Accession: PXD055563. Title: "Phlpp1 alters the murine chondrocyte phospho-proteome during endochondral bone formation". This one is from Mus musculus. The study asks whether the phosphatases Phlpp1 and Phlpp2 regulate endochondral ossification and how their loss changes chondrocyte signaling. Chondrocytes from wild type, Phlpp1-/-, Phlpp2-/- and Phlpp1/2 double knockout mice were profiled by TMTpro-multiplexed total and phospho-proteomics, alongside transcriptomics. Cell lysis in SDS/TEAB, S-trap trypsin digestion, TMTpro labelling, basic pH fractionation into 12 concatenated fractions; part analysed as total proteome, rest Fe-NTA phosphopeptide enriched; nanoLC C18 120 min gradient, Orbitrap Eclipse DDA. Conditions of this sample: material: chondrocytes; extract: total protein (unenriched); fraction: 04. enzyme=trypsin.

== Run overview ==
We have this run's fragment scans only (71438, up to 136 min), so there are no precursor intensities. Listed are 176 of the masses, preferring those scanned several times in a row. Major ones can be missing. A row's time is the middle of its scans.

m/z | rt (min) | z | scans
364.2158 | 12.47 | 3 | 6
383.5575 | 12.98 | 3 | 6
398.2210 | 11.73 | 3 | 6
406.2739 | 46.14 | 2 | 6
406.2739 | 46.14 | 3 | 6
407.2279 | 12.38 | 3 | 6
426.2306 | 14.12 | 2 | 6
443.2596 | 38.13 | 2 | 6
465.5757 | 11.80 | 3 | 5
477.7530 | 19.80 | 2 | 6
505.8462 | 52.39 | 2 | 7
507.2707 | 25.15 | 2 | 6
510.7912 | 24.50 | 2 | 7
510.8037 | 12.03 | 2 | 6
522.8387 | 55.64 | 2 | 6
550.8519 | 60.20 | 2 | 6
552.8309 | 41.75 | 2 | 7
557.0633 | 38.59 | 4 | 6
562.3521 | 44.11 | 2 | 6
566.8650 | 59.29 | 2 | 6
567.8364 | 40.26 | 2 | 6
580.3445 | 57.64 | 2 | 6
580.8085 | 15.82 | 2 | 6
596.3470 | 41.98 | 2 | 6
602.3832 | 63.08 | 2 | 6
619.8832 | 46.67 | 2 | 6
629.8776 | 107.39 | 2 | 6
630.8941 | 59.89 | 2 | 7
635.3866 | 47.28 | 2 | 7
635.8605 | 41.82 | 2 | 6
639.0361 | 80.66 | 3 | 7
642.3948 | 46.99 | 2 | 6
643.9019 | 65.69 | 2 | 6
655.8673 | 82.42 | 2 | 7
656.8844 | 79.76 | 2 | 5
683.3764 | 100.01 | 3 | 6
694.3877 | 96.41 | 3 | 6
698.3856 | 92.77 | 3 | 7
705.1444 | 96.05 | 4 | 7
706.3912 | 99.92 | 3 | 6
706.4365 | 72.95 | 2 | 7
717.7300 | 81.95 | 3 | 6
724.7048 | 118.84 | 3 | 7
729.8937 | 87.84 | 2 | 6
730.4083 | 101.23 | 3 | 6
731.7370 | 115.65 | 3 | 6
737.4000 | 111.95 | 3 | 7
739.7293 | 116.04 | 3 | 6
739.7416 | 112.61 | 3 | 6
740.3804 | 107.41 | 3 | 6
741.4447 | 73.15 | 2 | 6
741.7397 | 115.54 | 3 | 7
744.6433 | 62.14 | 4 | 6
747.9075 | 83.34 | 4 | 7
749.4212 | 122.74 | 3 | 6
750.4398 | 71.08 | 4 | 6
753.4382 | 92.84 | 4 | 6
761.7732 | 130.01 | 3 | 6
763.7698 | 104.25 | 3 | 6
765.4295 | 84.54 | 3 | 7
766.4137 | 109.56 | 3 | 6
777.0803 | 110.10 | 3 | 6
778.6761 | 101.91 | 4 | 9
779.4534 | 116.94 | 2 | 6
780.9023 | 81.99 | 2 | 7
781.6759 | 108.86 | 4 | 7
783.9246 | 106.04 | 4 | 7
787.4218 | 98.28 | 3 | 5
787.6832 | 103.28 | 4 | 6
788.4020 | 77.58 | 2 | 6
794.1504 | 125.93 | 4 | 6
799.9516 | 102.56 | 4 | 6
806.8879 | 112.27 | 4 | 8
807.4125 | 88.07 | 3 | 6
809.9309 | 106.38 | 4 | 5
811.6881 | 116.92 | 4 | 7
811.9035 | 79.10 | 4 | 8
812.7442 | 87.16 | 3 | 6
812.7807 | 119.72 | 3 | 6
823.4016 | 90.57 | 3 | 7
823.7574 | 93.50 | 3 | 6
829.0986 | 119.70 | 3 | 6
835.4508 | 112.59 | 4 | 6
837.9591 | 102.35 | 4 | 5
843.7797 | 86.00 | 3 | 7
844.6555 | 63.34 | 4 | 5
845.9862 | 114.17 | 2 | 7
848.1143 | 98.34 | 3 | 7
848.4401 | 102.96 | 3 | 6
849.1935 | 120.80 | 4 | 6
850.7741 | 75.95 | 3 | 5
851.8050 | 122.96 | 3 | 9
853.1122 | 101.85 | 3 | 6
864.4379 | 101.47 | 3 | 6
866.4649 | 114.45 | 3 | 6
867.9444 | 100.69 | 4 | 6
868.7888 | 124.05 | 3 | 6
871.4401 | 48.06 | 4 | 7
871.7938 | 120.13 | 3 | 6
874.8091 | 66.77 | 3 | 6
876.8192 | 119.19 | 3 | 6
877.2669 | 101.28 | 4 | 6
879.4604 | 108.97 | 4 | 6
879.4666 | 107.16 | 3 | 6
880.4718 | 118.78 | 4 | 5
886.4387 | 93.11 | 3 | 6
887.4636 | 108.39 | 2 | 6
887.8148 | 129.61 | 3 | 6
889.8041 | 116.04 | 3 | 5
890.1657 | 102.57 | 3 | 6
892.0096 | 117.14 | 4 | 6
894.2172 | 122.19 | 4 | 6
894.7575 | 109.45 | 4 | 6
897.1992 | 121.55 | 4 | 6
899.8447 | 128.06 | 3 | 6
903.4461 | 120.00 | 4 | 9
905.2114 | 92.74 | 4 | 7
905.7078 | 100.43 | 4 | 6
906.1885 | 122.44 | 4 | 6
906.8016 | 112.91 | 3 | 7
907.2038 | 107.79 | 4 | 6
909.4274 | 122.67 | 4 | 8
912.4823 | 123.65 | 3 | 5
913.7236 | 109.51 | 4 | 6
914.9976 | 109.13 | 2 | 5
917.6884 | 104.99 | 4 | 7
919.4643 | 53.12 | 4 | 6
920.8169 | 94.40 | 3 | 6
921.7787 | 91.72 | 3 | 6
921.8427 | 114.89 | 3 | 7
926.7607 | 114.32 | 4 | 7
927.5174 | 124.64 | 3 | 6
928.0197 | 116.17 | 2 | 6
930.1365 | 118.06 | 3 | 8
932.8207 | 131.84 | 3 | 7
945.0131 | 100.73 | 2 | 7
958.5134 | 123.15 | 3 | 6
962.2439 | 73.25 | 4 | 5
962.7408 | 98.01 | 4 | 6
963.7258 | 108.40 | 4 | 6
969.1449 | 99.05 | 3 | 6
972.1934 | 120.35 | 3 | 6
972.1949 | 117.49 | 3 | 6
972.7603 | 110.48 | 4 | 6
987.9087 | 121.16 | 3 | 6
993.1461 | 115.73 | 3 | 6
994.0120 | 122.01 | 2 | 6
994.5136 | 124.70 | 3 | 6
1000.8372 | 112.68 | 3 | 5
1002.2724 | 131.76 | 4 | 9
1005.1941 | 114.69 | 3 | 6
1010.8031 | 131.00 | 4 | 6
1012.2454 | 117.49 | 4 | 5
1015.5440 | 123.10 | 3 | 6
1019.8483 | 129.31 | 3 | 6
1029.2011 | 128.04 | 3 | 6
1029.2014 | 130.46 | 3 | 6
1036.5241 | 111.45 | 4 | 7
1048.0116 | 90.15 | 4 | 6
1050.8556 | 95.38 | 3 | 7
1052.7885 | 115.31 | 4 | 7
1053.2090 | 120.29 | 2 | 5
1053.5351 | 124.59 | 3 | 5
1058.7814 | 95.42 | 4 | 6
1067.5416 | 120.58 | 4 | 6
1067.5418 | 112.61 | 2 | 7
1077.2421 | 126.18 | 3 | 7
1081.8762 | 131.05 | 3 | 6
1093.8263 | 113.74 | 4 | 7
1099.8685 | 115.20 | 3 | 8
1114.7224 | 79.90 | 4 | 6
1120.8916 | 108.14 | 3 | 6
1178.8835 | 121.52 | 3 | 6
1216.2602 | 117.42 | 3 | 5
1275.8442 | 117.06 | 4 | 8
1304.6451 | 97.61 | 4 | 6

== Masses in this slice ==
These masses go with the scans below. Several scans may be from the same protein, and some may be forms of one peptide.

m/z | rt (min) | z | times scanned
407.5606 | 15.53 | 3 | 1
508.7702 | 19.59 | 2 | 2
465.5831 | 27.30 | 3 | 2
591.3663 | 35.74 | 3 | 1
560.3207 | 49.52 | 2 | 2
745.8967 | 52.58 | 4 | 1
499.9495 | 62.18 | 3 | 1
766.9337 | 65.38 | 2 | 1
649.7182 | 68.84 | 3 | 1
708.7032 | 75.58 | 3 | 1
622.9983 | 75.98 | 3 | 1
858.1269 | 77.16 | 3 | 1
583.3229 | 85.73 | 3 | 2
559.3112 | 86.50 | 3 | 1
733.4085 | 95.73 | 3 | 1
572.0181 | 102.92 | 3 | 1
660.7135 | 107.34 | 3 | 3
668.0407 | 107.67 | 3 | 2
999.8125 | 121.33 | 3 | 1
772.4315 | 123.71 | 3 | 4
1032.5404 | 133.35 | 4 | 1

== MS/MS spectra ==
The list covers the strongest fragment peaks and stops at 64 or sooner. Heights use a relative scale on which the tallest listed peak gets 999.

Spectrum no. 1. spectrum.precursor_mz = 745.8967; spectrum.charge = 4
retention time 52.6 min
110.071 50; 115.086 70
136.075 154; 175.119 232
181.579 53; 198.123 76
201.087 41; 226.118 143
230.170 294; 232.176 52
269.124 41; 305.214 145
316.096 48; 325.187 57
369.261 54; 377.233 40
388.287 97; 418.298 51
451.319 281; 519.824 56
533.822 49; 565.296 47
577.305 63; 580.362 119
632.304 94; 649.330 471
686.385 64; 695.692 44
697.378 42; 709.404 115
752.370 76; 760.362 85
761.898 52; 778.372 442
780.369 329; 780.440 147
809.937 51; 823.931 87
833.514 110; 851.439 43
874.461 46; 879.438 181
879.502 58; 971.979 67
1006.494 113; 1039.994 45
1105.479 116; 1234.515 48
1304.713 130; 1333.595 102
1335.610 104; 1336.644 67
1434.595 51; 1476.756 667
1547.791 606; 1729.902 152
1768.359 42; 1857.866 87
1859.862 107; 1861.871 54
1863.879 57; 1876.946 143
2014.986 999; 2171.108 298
Possible sequences:
- [TMTpro]-K[TMTpro]GHEEN[Deamidated]GDAVTEPQVAEEK[TMTpro] [95%]
Peak annotations: immonium H = 110.071; whole tag = 305.214; internal PQV = 325.187; b1²⁺ = 369.261; y1 = 451.319; y2 = 580.362; y3 = 709.404; y4 = 780.440; b10²⁺ = 823.931; b11²⁺ = 874.461; y5 = 879.502; b6 = 1304.713; b8 = 1476.756; b9 = 1547.791; b11-H2O = 1729.902; b12 = 1876.946

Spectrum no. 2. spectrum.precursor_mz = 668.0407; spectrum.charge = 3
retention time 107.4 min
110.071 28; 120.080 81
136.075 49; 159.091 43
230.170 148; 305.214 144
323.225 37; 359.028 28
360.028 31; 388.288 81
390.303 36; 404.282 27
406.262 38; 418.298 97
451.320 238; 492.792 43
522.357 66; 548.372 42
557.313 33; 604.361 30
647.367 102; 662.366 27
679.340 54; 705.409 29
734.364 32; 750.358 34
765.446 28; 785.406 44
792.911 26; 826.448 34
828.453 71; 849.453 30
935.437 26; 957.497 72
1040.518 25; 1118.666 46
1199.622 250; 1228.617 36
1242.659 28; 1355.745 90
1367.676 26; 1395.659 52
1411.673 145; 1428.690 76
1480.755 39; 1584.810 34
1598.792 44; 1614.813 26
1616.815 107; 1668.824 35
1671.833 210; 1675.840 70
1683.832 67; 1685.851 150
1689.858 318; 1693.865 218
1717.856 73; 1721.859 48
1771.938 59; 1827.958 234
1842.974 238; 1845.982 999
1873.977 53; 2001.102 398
Possible sequences:
- [TMTpro]-LNDLEEALQQAK[TMTpro] plus a sodium ion in place of a proton (+21.982 Da), site not determined [40%]
Peak annotations: whole tag = 305.214; a1 = 390.303; b1 = 418.298; y1 = 451.320; y2 = 522.357; y7²⁺ = 557.313; b3 = 647.367; p-NH3³⁺ = 662.366; y11²⁺ = 792.911; b6 = 1040.518; y8 = 1242.659; y9 = 1355.745; b10 = 1480.755; y11 = 1584.810

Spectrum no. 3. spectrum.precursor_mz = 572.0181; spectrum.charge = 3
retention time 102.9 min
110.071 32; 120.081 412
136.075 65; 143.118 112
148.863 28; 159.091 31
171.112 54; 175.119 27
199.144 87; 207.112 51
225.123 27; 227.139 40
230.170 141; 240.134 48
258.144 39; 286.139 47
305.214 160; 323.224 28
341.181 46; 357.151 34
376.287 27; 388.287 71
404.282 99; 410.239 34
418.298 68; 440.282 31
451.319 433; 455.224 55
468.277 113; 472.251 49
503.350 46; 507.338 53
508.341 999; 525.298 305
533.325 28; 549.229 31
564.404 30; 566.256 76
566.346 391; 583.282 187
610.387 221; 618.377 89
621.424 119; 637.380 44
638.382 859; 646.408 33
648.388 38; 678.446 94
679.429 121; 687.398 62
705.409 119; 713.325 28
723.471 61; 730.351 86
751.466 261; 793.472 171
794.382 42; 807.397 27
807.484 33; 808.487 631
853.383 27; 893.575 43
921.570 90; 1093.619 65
Possible sequences:
- [TMTpro]-YGLIGLN[Deamidated]GIGK[TMTpro] [95%]
Peak annotations: immonium Y = 136.075; internal GL-CO = 143.118; internal GL = 171.112; internal GLN[Deamidated] = 286.139; whole tag = 305.214; a1 = 440.282; y1 = 451.319; b1 = 468.277; y2 = 508.341; b2 = 525.298; p-NH3³⁺ = 566.346; a3 = 610.387; y3 = 621.424; b3 = 638.382; y4 = 678.446; a4 = 723.471; b4 = 751.466; y5 = 793.472; b5 = 808.487; a6 = 893.575; b6 = 921.570; b8 = 1093.619

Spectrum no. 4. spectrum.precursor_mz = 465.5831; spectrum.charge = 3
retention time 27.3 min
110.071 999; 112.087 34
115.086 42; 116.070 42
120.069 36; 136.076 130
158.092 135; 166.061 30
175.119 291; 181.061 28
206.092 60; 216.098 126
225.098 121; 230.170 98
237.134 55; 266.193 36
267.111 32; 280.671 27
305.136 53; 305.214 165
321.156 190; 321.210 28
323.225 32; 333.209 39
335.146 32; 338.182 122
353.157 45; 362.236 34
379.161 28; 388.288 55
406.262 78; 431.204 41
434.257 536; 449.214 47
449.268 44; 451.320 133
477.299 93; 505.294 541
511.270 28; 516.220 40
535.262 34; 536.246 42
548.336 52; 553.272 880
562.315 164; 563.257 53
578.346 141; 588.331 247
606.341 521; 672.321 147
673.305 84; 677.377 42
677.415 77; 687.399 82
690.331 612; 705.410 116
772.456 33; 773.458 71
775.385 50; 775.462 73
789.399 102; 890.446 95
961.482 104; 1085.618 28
Possible sequences:
- [TMTpro]-EATVHSQYR [99%]
Peak annotations: immonium H = 110.071; immonium R-NH3 = 112.087; immonium Y = 136.076; y1-NH3 = 158.092; y1 = 175.119; internal SQ = 216.098; internal HS = 225.098; internal VH = 237.134; whole tag = 305.214; y2-NH3 = 321.156; internal HSQ-H2O = 335.146; y2 = 338.182; internal HSQ = 353.157; internal SQY = 379.161; a1 = 406.262; b1 = 434.257; y3-NH3 = 449.214; a2 = 477.299; b2 = 505.294; internal HSQY = 516.220; y4-H2O = 535.262; y4-NH3 = 536.246; y4 = 553.272; a3 = 578.346; b3-H2O = 588.331; b3 = 606.341; y5-H2O = 672.321; y5-NH3 = 673.305; a4 = 677.415; b4-H2O = 687.399; y5 = 690.331; b4 = 705.410; y6 = 789.399; y7 = 890.446; y8 = 961.482

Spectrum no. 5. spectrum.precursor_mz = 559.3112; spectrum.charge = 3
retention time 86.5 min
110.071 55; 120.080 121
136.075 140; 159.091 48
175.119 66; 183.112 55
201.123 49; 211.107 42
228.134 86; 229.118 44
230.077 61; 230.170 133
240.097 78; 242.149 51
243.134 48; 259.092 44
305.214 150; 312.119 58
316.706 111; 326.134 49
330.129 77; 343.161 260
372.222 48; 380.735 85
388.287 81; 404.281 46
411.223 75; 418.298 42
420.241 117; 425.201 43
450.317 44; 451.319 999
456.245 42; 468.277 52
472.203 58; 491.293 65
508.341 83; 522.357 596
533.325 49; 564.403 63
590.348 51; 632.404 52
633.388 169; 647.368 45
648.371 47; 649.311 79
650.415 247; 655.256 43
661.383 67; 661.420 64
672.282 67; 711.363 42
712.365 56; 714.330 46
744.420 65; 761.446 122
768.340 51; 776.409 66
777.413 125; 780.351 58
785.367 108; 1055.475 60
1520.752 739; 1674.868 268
Possible sequences:
- LNDLEEALQQAK[TMTpro] [99%]
Peak annotations: b2-NH3 = 211.107; b2 = 228.134; whole tag = 305.214; internal EEA-H2O = 312.119; b3-NH3 = 326.134; internal EEA = 330.129; b3 = 343.161; y1 = 451.319; b4 = 456.245; internal NDLE = 472.203; y2 = 522.357; y3-H2O = 632.404; y3-NH3 = 633.388; y3 = 650.415; b6 = 714.330; y4-NH3 = 761.446; b7-NH3 = 768.340; b7 = 785.367

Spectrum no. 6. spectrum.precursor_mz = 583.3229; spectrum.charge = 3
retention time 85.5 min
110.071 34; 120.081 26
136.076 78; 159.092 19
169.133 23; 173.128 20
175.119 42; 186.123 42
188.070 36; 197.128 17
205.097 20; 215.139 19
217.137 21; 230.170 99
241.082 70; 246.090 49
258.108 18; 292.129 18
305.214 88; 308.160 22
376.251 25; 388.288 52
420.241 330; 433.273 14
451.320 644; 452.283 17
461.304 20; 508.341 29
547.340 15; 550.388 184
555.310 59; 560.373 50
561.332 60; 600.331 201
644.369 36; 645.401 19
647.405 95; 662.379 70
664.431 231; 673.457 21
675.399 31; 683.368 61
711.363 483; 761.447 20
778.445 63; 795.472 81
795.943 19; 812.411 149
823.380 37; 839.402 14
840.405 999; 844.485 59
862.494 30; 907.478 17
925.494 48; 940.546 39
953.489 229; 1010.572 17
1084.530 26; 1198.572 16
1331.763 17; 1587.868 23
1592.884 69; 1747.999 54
Possible sequences:
- [TMTpro]-DYQELMNVK[TMTpro] [99%]
Peak annotations: immonium Y = 136.076; internal MN = 246.090; internal QE = 258.108; internal YQ = 292.129; whole tag = 305.214; b1 = 420.241; y1 = 451.320; y2 = 550.388; a2 = 555.310; y3-NH3 = 647.405; y3 = 664.431; a3 = 683.368; b3 = 711.363; y4-NH3 = 778.445; y4 = 795.472; a4 = 812.411; b4-NH3 = 823.380; b4 = 840.405; a5 = 925.494; b5 = 953.489; b6 = 1084.530; b7 = 1198.572

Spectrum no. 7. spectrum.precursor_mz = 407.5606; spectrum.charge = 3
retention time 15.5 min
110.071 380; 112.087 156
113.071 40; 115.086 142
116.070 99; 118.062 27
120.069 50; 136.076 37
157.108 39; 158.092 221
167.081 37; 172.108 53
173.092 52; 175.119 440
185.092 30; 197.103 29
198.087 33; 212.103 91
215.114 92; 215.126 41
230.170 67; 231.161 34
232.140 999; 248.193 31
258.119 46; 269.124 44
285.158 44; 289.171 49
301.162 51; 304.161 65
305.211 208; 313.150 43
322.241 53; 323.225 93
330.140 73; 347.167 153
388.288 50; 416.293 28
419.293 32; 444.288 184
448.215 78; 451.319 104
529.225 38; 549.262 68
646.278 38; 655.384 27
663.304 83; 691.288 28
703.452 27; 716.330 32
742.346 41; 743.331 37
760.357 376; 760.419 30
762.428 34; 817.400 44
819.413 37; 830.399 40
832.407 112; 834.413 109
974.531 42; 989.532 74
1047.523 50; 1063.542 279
Possible sequences:
- [TMTpro]-RPNTTDGR [99%]
Peak annotations: immonium R-NH3 = 112.087; y1-H2O = 157.108; y1-NH3 = 158.092; y1 = 175.119; internal PN = 212.103; y2-NH3 = 215.114; b1²⁺ = 231.161; y2 = 232.140; whole tag = 305.211; internal PNT = 313.150; y3-NH3 = 330.140; y3 = 347.167; y4 = 448.215; internal PNTTD = 529.225; y5 = 549.262; y6-NH3 = 646.278; b3-NH3 = 655.384; y6 = 663.304; y7-H2O = 742.346; y7-NH3 = 743.331; y7 = 760.357; b6 = 989.532

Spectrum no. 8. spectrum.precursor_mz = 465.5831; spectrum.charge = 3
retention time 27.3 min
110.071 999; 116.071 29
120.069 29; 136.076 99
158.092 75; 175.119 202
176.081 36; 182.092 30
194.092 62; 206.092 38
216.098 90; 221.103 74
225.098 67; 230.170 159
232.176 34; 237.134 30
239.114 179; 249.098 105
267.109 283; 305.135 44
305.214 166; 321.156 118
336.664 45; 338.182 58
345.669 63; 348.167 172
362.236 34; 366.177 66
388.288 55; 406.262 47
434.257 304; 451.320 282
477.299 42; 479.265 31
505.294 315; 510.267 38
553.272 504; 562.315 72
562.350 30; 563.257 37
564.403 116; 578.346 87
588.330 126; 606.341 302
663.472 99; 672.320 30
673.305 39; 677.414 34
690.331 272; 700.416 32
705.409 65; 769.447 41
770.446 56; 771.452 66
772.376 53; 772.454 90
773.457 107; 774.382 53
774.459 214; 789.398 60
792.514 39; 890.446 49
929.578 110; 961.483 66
Same precursor as scan 4 and at about the same time. Recurring here: scan 4's b4, y1, y2, y4, y5, y6, y7 and y8.
Possible sequences:
- [TMTpro]-EATVHSQYR [99%]
Peak annotations: immonium H = 110.071; immonium Y = 136.076; y1-NH3 = 158.092; y1 = 175.119; internal SQ = 216.098; internal HS = 225.098; internal VH = 237.134; whole tag = 305.214; y2-NH3 = 321.156; y5-H2O²⁺ = 336.664; y2 = 338.182; y5²⁺ = 345.669; a1 = 406.262; b1 = 434.257; a2 = 477.299; b2 = 505.294; y4 = 553.272; a3 = 578.346; b3-H2O = 588.330; b3 = 606.341; y5-H2O = 672.320; y5-NH3 = 673.305; a4 = 677.414; y5 = 690.331; b4 = 705.409; y6-NH3 = 772.376; y6 = 789.398; y7 = 890.446; y8 = 961.483

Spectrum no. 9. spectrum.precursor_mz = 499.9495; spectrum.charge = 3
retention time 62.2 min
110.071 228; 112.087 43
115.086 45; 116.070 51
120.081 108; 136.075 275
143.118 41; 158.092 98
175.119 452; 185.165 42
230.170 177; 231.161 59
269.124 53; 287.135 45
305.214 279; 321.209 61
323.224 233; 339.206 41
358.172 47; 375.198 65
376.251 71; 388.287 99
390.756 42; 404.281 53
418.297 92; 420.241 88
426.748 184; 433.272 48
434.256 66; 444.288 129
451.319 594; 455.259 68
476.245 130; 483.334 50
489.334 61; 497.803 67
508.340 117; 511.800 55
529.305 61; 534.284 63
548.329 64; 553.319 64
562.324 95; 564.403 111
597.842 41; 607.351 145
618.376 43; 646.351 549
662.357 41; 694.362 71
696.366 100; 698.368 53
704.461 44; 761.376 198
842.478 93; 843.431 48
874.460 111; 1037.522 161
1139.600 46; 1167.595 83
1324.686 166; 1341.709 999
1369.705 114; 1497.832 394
Possible sequences:
- [TMTpro]-RYLDGLTAER [99%]
Peak annotations: immonium R-NH3 = 112.087; immonium Y = 136.075; y1-NH3 = 158.092; y1 = 175.119; b1²⁺ = 231.161; y2-NH3 = 287.135; whole tag = 305.214; y3-NH3 = 358.172; y3 = 375.198; b4²⁺ = 426.748; b5²⁺ = 455.259; y4 = 476.245; b6²⁺ = 511.800; b7-H2O²⁺ = 553.319; b7²⁺ = 562.324; b8²⁺ = 597.842; b2-NH3 = 607.351; y6 = 646.351; b9²⁺ = 662.357; y7 = 761.376; y8 = 874.460; y9 = 1037.522; p = 1497.832

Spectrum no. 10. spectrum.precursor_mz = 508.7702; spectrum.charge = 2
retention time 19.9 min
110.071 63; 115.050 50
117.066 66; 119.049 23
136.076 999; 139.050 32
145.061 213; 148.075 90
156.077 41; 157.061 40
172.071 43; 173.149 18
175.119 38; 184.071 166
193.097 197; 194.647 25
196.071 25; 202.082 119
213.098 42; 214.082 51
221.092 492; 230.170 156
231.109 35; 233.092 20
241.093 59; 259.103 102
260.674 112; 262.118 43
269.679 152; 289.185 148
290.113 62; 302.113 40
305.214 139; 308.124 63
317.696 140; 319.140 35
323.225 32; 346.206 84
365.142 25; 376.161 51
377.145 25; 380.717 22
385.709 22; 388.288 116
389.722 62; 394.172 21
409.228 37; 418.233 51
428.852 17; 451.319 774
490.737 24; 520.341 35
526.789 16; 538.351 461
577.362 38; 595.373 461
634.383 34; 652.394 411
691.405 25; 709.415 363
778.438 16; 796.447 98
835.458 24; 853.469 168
Possible sequences:
- YGSGGGSK[TMTpro] [99%]
Peak annotations: internal GG = 115.050; internal GS-CO = 117.066; immonium Y = 136.076; internal GS = 145.061; internal GGG = 172.071; internal GSG-H2O = 184.071; a2 = 193.097; internal GSG = 202.082; b2 = 221.092; internal GSGG = 259.103; b3-H2O = 290.113; whole tag = 305.214; b3 = 308.124; y4-H2O²⁺ = 317.696; y5-H2O²⁺ = 346.206; b4 = 365.142; y6-H2O²⁺ = 389.722; y7-H2O²⁺ = 418.233; y1 = 451.319; y2-H2O = 520.341; y2 = 538.351; y3-H2O = 577.362; y3 = 595.373; y4-H2O = 634.383; y4 = 652.394; y5-H2O = 691.405; y5 = 709.415; y6-H2O = 778.438; y6 = 796.447; y7-H2O = 835.458; y7 = 853.469

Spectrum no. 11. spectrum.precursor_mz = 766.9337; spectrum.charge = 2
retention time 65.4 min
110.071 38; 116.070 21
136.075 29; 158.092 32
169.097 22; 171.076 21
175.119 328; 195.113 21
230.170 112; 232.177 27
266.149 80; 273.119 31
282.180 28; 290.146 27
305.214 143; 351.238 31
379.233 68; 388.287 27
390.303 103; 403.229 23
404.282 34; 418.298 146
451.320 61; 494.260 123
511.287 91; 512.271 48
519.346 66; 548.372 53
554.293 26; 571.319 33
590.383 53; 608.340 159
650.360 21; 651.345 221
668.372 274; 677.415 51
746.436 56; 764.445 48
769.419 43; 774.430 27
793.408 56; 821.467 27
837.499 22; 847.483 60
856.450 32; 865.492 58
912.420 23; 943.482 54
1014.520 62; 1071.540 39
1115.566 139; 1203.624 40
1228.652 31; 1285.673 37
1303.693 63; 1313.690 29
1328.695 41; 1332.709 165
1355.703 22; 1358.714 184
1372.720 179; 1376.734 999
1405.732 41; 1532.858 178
Possible sequences:
- [TMTpro]-LTASSTPPALDR [99%]
Peak annotations: y1-NH3 = 158.092; y1 = 175.119; internal PPA = 266.149; y2-NH3 = 273.119; internal PAL = 282.180; y2 = 290.146; whole tag = 305.214; internal PPAL = 379.233; a1 = 390.303; y3 = 403.229; b1 = 418.298; internal PPALD = 494.260; b2 = 519.346; y5-NH3 = 554.293; y5 = 571.319; b3 = 590.383; y6-H2O = 650.360; y6-NH3 = 651.345; y6 = 668.372; b4 = 677.415; b5-H2O = 746.436; b5 = 764.445; y7 = 769.419; a6 = 837.499; b6-H2O = 847.483; y8 = 856.450; b6 = 865.492; y9 = 943.482; y10 = 1014.520; y11 = 1115.566; p = 1532.858

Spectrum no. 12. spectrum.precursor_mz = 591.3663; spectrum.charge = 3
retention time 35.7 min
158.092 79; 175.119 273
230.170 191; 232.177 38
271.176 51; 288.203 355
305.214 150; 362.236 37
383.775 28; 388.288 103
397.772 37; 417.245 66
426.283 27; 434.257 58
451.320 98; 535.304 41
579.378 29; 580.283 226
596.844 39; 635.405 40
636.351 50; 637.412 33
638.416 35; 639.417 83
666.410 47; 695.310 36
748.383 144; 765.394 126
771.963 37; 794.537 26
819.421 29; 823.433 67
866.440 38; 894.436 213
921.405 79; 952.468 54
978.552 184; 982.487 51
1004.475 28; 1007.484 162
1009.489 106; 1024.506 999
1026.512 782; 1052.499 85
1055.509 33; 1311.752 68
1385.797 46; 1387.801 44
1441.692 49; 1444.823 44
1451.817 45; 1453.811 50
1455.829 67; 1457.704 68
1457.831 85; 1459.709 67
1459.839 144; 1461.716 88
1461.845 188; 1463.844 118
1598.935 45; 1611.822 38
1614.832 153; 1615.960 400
Possible sequences:
- [TMTpro]-GK[TMTpro]PSQSQK[TMTpro] [90%]
Peak annotations: whole tag = 305.214; b1 = 362.236; b2²⁺ = 397.772; y1 = 451.320; y2 = 579.378; y3 = 666.410; b2 = 794.537; y6 = 978.552

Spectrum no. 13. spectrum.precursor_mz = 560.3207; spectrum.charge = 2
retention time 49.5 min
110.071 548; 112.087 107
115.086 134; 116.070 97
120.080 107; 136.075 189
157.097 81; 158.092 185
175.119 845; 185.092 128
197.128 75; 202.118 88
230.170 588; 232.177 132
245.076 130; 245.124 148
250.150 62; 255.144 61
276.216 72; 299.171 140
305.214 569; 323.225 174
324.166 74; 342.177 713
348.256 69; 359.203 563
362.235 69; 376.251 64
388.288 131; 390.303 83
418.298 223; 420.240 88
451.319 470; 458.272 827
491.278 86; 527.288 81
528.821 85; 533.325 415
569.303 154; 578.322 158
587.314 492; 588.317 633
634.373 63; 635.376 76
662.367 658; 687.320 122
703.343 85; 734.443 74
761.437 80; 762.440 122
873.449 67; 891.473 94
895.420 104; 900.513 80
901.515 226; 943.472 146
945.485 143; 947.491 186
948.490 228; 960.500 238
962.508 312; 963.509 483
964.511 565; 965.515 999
Possible sequences:
- [TMTpro]-IDEVPSR [95%]
Peak annotations: immonium R-NH3 = 112.087; y1-NH3 = 158.092; y1 = 175.119; y2-NH3 = 245.124; whole tag = 305.214; y3-NH3 = 342.177; y3 = 359.203; a1 = 390.303; b1 = 418.298; y4 = 458.272; b2 = 533.325; y5-H2O = 569.303; y5 = 587.314; a3 = 634.373; b3 = 662.367; b4 = 761.437

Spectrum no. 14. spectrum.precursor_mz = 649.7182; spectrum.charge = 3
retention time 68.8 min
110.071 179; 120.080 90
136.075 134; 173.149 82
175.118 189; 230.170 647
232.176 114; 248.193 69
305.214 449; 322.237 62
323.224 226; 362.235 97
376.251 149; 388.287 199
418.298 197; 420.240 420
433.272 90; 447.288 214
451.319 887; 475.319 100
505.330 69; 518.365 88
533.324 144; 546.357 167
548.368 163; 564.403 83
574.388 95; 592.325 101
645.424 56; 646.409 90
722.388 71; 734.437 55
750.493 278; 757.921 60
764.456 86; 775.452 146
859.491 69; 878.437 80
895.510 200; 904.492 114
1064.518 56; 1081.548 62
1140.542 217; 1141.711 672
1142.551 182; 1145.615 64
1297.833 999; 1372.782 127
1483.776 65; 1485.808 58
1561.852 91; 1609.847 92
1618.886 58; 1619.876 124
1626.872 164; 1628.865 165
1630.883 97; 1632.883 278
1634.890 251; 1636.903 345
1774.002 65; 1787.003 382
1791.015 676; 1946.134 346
Possible sequences:
- [TMTpro]-DLLEEC[Carbamidomethyl]K[TMTpro]K[TMTpro] [99%]
Peak annotations: whole tag = 305.214; b1 = 420.240; y1 = 451.319; a2 = 505.330; b2 = 533.324; b3 = 646.409; y7²⁺ = 764.456; b4 = 775.452; b5 = 904.492; b6 = 1064.518

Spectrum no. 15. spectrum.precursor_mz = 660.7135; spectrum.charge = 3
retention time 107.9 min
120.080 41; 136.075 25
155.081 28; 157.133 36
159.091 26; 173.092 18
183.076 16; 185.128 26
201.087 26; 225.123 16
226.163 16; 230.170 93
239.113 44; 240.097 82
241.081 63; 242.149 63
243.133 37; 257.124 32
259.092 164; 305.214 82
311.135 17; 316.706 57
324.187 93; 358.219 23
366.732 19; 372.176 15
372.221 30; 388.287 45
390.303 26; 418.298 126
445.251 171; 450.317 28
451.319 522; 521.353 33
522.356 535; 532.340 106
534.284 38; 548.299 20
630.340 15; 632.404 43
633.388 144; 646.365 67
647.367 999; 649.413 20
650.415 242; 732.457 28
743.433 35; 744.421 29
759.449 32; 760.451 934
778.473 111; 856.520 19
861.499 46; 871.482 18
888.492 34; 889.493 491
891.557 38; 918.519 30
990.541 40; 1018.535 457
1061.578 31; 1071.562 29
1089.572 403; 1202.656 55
Relative to scan 5, this peptide measures about 304.21 Da heavier. Shared peaks include scan 5's y1, y2 and y3. Shifted by that mass: that scan's b2 to 532.340, b3 to 647.367, b4 to 760.451, b6 to 1018.535, b7 to 1089.572.
Possible sequences:
- [TMTpro]-LNDLEEALQQAK[TMTpro] [99%]
Peak annotations: internal AL-CO = 157.133; internal EA-CO = 173.092; internal EA-H2O = 183.076; internal AL = 185.128; internal EA = 201.087; internal LE-H2O = 225.123; y1²⁺ = 226.163; internal EE-H2O = 241.081; internal LQ = 242.149; internal LE = 243.133; internal QQ = 257.124; internal EE = 259.092; whole tag = 305.214; internal LEE = 372.176; a1 = 390.303; b1 = 418.298; y1 = 451.319; y2 = 522.356; b2 = 532.340; b3-NH3 = 630.340; y3-H2O = 632.404; y3-NH3 = 633.388; b3 = 647.367; y3 = 650.415; a4 = 732.457; b4 = 760.451; y4 = 778.473; a5 = 861.499; b5-H2O = 871.482; b5 = 889.493; y5 = 891.557; a6 = 990.541; b6 = 1018.535; a7 = 1061.578; b7-H2O = 1071.562; b7 = 1089.572; b8 = 1202.656

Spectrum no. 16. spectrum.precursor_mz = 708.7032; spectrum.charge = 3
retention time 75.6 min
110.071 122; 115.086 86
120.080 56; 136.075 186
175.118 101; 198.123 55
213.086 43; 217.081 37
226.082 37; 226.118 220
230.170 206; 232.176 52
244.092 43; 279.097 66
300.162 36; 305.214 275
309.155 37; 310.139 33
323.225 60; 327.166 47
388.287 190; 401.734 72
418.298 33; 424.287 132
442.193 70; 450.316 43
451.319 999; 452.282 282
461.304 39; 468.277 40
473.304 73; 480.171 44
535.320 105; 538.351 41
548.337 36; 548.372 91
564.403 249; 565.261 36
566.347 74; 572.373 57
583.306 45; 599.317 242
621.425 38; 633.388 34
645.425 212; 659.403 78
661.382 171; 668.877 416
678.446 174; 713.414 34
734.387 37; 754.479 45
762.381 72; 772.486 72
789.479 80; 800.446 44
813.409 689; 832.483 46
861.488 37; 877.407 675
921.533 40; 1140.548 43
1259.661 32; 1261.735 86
Possible sequences:
- [TMTpro]-FM[Oxidation]YDPQTDQNIK[TMTpro] [99%]
Peak annotations: immonium F = 120.080; immonium Y = 136.075; internal PQ-CO = 198.123; internal DP = 213.086; internal TD = 217.081; internal PQ = 226.118; internal DQ = 244.092; internal YD = 279.097; whole tag = 305.214; internal PQT-H2O = 309.155; internal PQT = 327.166; a1 = 424.287; internal DPQT = 442.193; y1 = 451.319; b1 = 452.282; b2-CH4SO = 535.320; y2 = 564.403; b2 = 599.317; y3 = 678.446; a3 = 734.387; b3 = 762.381; y4-NH3 = 789.479; b4-CH4SO = 813.409; b4 = 877.407; y5 = 921.533

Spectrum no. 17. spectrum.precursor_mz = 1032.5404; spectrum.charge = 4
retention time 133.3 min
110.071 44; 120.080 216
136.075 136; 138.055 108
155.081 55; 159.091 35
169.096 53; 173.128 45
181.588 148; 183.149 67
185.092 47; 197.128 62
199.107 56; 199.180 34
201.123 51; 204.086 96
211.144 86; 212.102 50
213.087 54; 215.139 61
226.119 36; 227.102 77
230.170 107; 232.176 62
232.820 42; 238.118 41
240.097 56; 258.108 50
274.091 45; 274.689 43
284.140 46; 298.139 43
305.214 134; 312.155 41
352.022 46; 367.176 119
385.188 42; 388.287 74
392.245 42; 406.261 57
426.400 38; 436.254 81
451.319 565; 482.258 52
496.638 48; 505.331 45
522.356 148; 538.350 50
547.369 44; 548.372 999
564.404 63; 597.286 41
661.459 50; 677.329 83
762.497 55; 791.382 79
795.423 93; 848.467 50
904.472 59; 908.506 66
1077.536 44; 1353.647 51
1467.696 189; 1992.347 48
Possible sequences:
- [TMTpro]-TM[Oxidation]IELSDNENPWTIFLETVDPELAASGATLPK[TMTpro] [90%]
Peak annotations: immonium F = 120.080; immonium W = 159.091; internal LS-CO = 173.128; internal LP-CO = 183.149; internal DP-CO = 185.092; internal TI-H2O = 197.128; internal PE-CO = 199.107; internal LS = 201.123; internal LP = 211.144; internal NP = 212.102; internal DP = 213.087; internal TI = 215.139; internal PE = 227.102; y2²⁺ = 274.689; internal PW = 284.140; whole tag = 305.214; internal VDP = 312.155; internal PWT-H2O = 367.176; internal PWT = 385.188; b1 = 406.261; y1 = 451.319; internal PELAA = 482.258; y2 = 548.372; y3 = 661.459; y4 = 762.497; b4 = 795.423; b5 = 908.506; b9 = 1353.647; b10 = 1467.696

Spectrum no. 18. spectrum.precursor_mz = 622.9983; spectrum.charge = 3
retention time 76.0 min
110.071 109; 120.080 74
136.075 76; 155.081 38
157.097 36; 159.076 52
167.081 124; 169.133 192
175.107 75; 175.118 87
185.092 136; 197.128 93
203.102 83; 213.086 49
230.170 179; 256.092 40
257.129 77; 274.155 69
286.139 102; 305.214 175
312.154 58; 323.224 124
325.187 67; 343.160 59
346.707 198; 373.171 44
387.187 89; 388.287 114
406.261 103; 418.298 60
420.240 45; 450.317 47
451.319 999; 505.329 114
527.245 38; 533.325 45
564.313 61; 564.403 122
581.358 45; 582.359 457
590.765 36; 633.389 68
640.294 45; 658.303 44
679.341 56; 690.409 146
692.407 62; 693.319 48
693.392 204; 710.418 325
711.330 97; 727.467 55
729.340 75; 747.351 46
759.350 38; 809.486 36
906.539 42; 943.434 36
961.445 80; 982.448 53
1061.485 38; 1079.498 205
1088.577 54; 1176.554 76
Possible sequences:
- TTTGLDSAVDPVQMK[TMTpro] [99%]
Peak annotations: internal TG = 159.076; internal PV-CO = 169.133; a2 = 175.107; b2-H2O = 185.092; internal PV = 197.128; b2 = 203.102; internal DP = 213.086; b3-H2O = 286.139; whole tag = 305.214; internal VDP = 312.154; internal PVQ = 325.187; b4-H2O = 343.160; internal GLDS = 373.171; internal TGLD = 387.187; y1 = 451.319; y2 = 582.359; b7-H2O = 658.303; y3-H2O = 692.407; y3-NH3 = 693.392; y3 = 710.418; b8-H2O = 729.340; b8 = 747.351; y4 = 809.486; y5 = 906.539; b10-H2O = 943.434; b10 = 961.445

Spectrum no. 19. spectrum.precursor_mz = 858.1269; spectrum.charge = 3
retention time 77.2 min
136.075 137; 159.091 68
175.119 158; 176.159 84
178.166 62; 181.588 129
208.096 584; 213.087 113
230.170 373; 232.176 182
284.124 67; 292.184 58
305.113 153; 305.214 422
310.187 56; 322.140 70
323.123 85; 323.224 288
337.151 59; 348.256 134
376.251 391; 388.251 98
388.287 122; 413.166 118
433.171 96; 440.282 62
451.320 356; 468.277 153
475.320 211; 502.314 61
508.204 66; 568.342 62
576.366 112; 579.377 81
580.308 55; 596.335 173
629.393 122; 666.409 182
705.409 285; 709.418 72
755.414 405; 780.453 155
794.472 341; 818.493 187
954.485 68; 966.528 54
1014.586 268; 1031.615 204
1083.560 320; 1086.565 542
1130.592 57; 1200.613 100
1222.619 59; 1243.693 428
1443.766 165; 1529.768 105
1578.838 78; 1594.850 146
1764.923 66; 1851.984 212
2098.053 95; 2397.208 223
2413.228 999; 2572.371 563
Possible sequences:
- [TMTpro]-AVTELGRPDAEYWNSQK[TMTpro] [99%]
Peak annotations: immonium Y = 136.075; immonium W = 159.091; internal PDA = 284.124; whole tag = 305.214; a1 = 348.256; b1 = 376.251; internal PDAE = 413.166; y1 = 451.320; b2 = 475.320; b3 = 576.366; y2 = 579.377; y3 = 666.409; b4 = 705.409; y4 = 780.453; b5 = 818.493; y5 = 966.528; b7-NH3 = 1014.586; b7 = 1031.615; b9 = 1243.693; b11 = 1443.766; y15 = 2098.053; p = 2572.371

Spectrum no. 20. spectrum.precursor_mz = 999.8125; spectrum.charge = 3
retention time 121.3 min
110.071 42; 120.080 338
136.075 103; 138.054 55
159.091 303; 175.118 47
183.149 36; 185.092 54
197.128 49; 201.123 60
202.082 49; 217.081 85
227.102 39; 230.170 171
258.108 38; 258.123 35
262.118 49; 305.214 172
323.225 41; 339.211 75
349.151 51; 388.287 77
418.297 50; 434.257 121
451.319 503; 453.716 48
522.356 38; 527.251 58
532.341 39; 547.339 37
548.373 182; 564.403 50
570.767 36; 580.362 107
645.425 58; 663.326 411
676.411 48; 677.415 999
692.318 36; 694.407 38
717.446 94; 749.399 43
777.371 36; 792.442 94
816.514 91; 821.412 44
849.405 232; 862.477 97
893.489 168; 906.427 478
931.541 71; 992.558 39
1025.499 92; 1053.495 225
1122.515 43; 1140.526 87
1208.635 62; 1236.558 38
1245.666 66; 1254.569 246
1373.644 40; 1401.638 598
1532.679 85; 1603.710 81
Possible sequences:
- [TMTpro]-ENDWGFSNFMAWSEVTDPEK[TMTpro] [99%]
Peak annotations: immonium F = 120.080; immonium W = 159.091; internal VT = 201.123; internal SN = 202.082; internal SE = 217.081; internal PE = 227.102; internal AW = 258.123; internal NF = 262.118; whole tag = 305.214; y3²⁺ = 339.211; internal FSN = 349.151; b1 = 434.257; y1 = 451.319; y2 = 580.362; b3 = 663.326; y3 = 677.415; y4 = 792.442; a4 = 821.412; b4 = 849.405; y5 = 893.489; b5 = 906.427; y6 = 992.558; a6 = 1025.499; b6 = 1053.495; b7-H2O = 1122.515; b7 = 1140.526; y8 = 1208.635; b8-H2O = 1236.558; b8 = 1254.569; a9 = 1373.644; b9 = 1401.638; b10 = 1532.679; b11 = 1603.710

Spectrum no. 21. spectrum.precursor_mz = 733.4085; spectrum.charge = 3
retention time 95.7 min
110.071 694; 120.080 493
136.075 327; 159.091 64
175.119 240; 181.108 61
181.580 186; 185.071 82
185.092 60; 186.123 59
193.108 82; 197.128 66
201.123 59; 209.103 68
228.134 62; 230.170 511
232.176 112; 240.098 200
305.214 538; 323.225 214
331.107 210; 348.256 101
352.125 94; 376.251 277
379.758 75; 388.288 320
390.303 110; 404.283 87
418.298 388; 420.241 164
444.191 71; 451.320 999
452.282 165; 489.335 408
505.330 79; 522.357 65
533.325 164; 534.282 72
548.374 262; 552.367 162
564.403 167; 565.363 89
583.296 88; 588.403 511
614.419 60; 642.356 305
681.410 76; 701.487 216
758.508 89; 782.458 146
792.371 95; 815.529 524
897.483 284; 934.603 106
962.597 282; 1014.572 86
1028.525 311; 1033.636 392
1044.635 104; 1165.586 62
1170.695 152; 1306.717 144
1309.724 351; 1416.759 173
Possible sequences:
- [TMTpro]-ALVLGGFAHMDTETK[TMTpro] [99%]
Peak annotations: immonium H = 110.071; immonium F = 120.080; internal AH-CO = 181.108; internal AH = 209.103; internal LGG = 228.134; whole tag = 305.214; a1 = 348.256; b1 = 376.251; y1 = 451.320; b2 = 489.335; y2 = 552.367; y7²⁺ = 583.296; b3 = 588.403; y3 = 681.410; b4 = 701.487; b5 = 758.508; y4 = 782.458; b6 = 815.529; y5 = 897.483; a7 = 934.603; b7 = 962.597; y6 = 1028.525; b8 = 1033.636; y7 = 1165.586; b9 = 1170.695; b11 = 1416.759

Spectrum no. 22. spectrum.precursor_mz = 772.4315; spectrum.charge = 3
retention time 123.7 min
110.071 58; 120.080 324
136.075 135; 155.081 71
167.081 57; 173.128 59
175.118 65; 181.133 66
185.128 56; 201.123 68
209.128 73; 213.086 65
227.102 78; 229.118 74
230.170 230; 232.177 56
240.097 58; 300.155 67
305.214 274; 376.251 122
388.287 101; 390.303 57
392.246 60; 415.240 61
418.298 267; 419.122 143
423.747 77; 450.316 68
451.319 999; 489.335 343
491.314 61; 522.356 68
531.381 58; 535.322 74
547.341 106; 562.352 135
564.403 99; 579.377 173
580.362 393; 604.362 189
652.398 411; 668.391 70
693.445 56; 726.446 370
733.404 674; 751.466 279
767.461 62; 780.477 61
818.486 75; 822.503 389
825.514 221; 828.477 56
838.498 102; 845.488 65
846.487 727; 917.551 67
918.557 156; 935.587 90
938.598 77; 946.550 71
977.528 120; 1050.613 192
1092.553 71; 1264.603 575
Possible sequences:
- [TMTpro]-ALDELMDGDIIVFQK[TMTpro] [99%]
Peak annotations: immonium F = 120.080; internal LD-CO = 201.123; internal LD = 229.118; whole tag = 305.214; b1 = 376.251; internal MDGD = 419.122; y1 = 451.319; b2 = 489.335; y2-NH3 = 562.352; y2 = 579.377; b3 = 604.362; y3 = 726.446; b4 = 733.404; y4 = 825.514; b5-H2O = 828.477; b5 = 846.487; y5 = 938.598; b6 = 977.528; b7 = 1092.553; b9 = 1264.603

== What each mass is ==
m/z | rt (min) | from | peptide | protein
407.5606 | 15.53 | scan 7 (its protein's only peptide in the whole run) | [TMTpro]-RPNTTDGR | Dcaf8 (rests on one peptide)
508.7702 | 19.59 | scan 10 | YGSGGGSK[TMTpro] | KRT2 of Homo sapiens (or a close relative), a contaminant
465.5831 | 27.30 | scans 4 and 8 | [TMTpro]-EATVHSQYR | Pop1
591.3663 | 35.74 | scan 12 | [TMTpro]-GK[TMTpro]PSQSQK[TMTpro] | Pop1
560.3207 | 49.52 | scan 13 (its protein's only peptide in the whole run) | [TMTpro]-IDEVPSR | Ccdc93 (rests on one peptide)
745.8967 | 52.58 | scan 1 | [TMTpro]-K[TMTpro]GHEEN[Deamidated]GDAVTEPQVAEEK[TMTpro] | Abcf2
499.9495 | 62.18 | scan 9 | [TMTpro]-RYLDGLTAER | KRT2 of Homo sapiens (or a close relative), a contaminant
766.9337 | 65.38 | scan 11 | [TMTpro]-LTASSTPPALDR | Xpo4
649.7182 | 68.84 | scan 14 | [TMTpro]-DLLEEC[Carbamidomethyl]K[TMTpro]K[TMTpro] | Usp7
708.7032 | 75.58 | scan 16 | [TMTpro]-FM[Oxidation]YDPQTDQNIK[TMTpro] | Usp7
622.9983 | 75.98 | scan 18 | TTTGLDSAVDPVQMK[TMTpro] | Yme1l1
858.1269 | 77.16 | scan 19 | [TMTpro]-AVTELGRPDAEYWNSQK[TMTpro] | H2-Eb
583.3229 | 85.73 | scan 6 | [TMTpro]-DYQELMNVK[TMTpro] | KRT2 of Homo sapiens (or a close relative), a contaminant
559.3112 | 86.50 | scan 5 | LNDLEEALQQAK[TMTpro] | KRT2 of Homo sapiens (or a close relative), a contaminant
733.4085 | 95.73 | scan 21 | [TMTpro]-ALVLGGFAHMDTETK[TMTpro] | Xpo4
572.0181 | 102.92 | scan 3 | [TMTpro]-YGLIGLN[Deamidated]GIGK[TMTpro] | Abcf2
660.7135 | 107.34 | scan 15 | [TMTpro]-LNDLEEALQQAK[TMTpro] | KRT2 of Homo sapiens (or a close relative), a contaminant
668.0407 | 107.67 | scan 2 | [TMTpro]-LNDLEEALQQAK[TMTpro] and a sodium ion in place of a proton (+21.982 Da), position not fixed by the fragments (only a guess) | KRT2 of Homo sapiens (or a close relative), a contaminant, if the peptide is right
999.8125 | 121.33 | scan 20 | [TMTpro]-ENDWGFSNFMAWSEVTDPEK[TMTpro] | Usp7
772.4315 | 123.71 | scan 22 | [TMTpro]-ALDELMDGDIIVFQK[TMTpro] | Usp7
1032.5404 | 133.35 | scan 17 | [TMTpro]-TM[Oxidation]IELSDNENPWTIFLETVDPELAASGATLPK[TMTpro] | Usp7

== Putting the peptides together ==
- Scans 1 and 3: 2 peptides of ATP-binding cassette sub-family F member 2 (Abcf2, Q99LE6). These scans cover residues 25-43 and 119-129 of its 628 residues.
- Scans 4, 8 and 12: 2 peptides of Processing of 1, ribonuclease P/MRP family, (S. cerevisiae) (Pop1, Q8K205). These scans cover residues 39-46 and 676-684 of its 1045 residues.
- Scans 5, 6, 9, 10 and 15: 4 peptides of Keratin, type II cytoskeletal 2 epidermal (KRT2, P35908, Homo sapiens), a common contaminant. These scans cover residues 238-247, 442-453, 462-470 and 573-580 of its 639 residues. Scan 2 may belong here too.
- Scans 11 and 21: 2 peptides of Exportin-4 (Xpo4, Q9ESJ0). These scans cover residues 754-768 and 1116-1127 of its 1151 residues.
- Scans 14, 16, 17, 20 and 22: 5 peptides of Ubiquitin carboxyl-terminal hydrolase 7 (Usp7, Q6A4J8). These scans cover residues 163-182, 410-421, 648-679, 757-771 and 921-928 of its 1103 residues.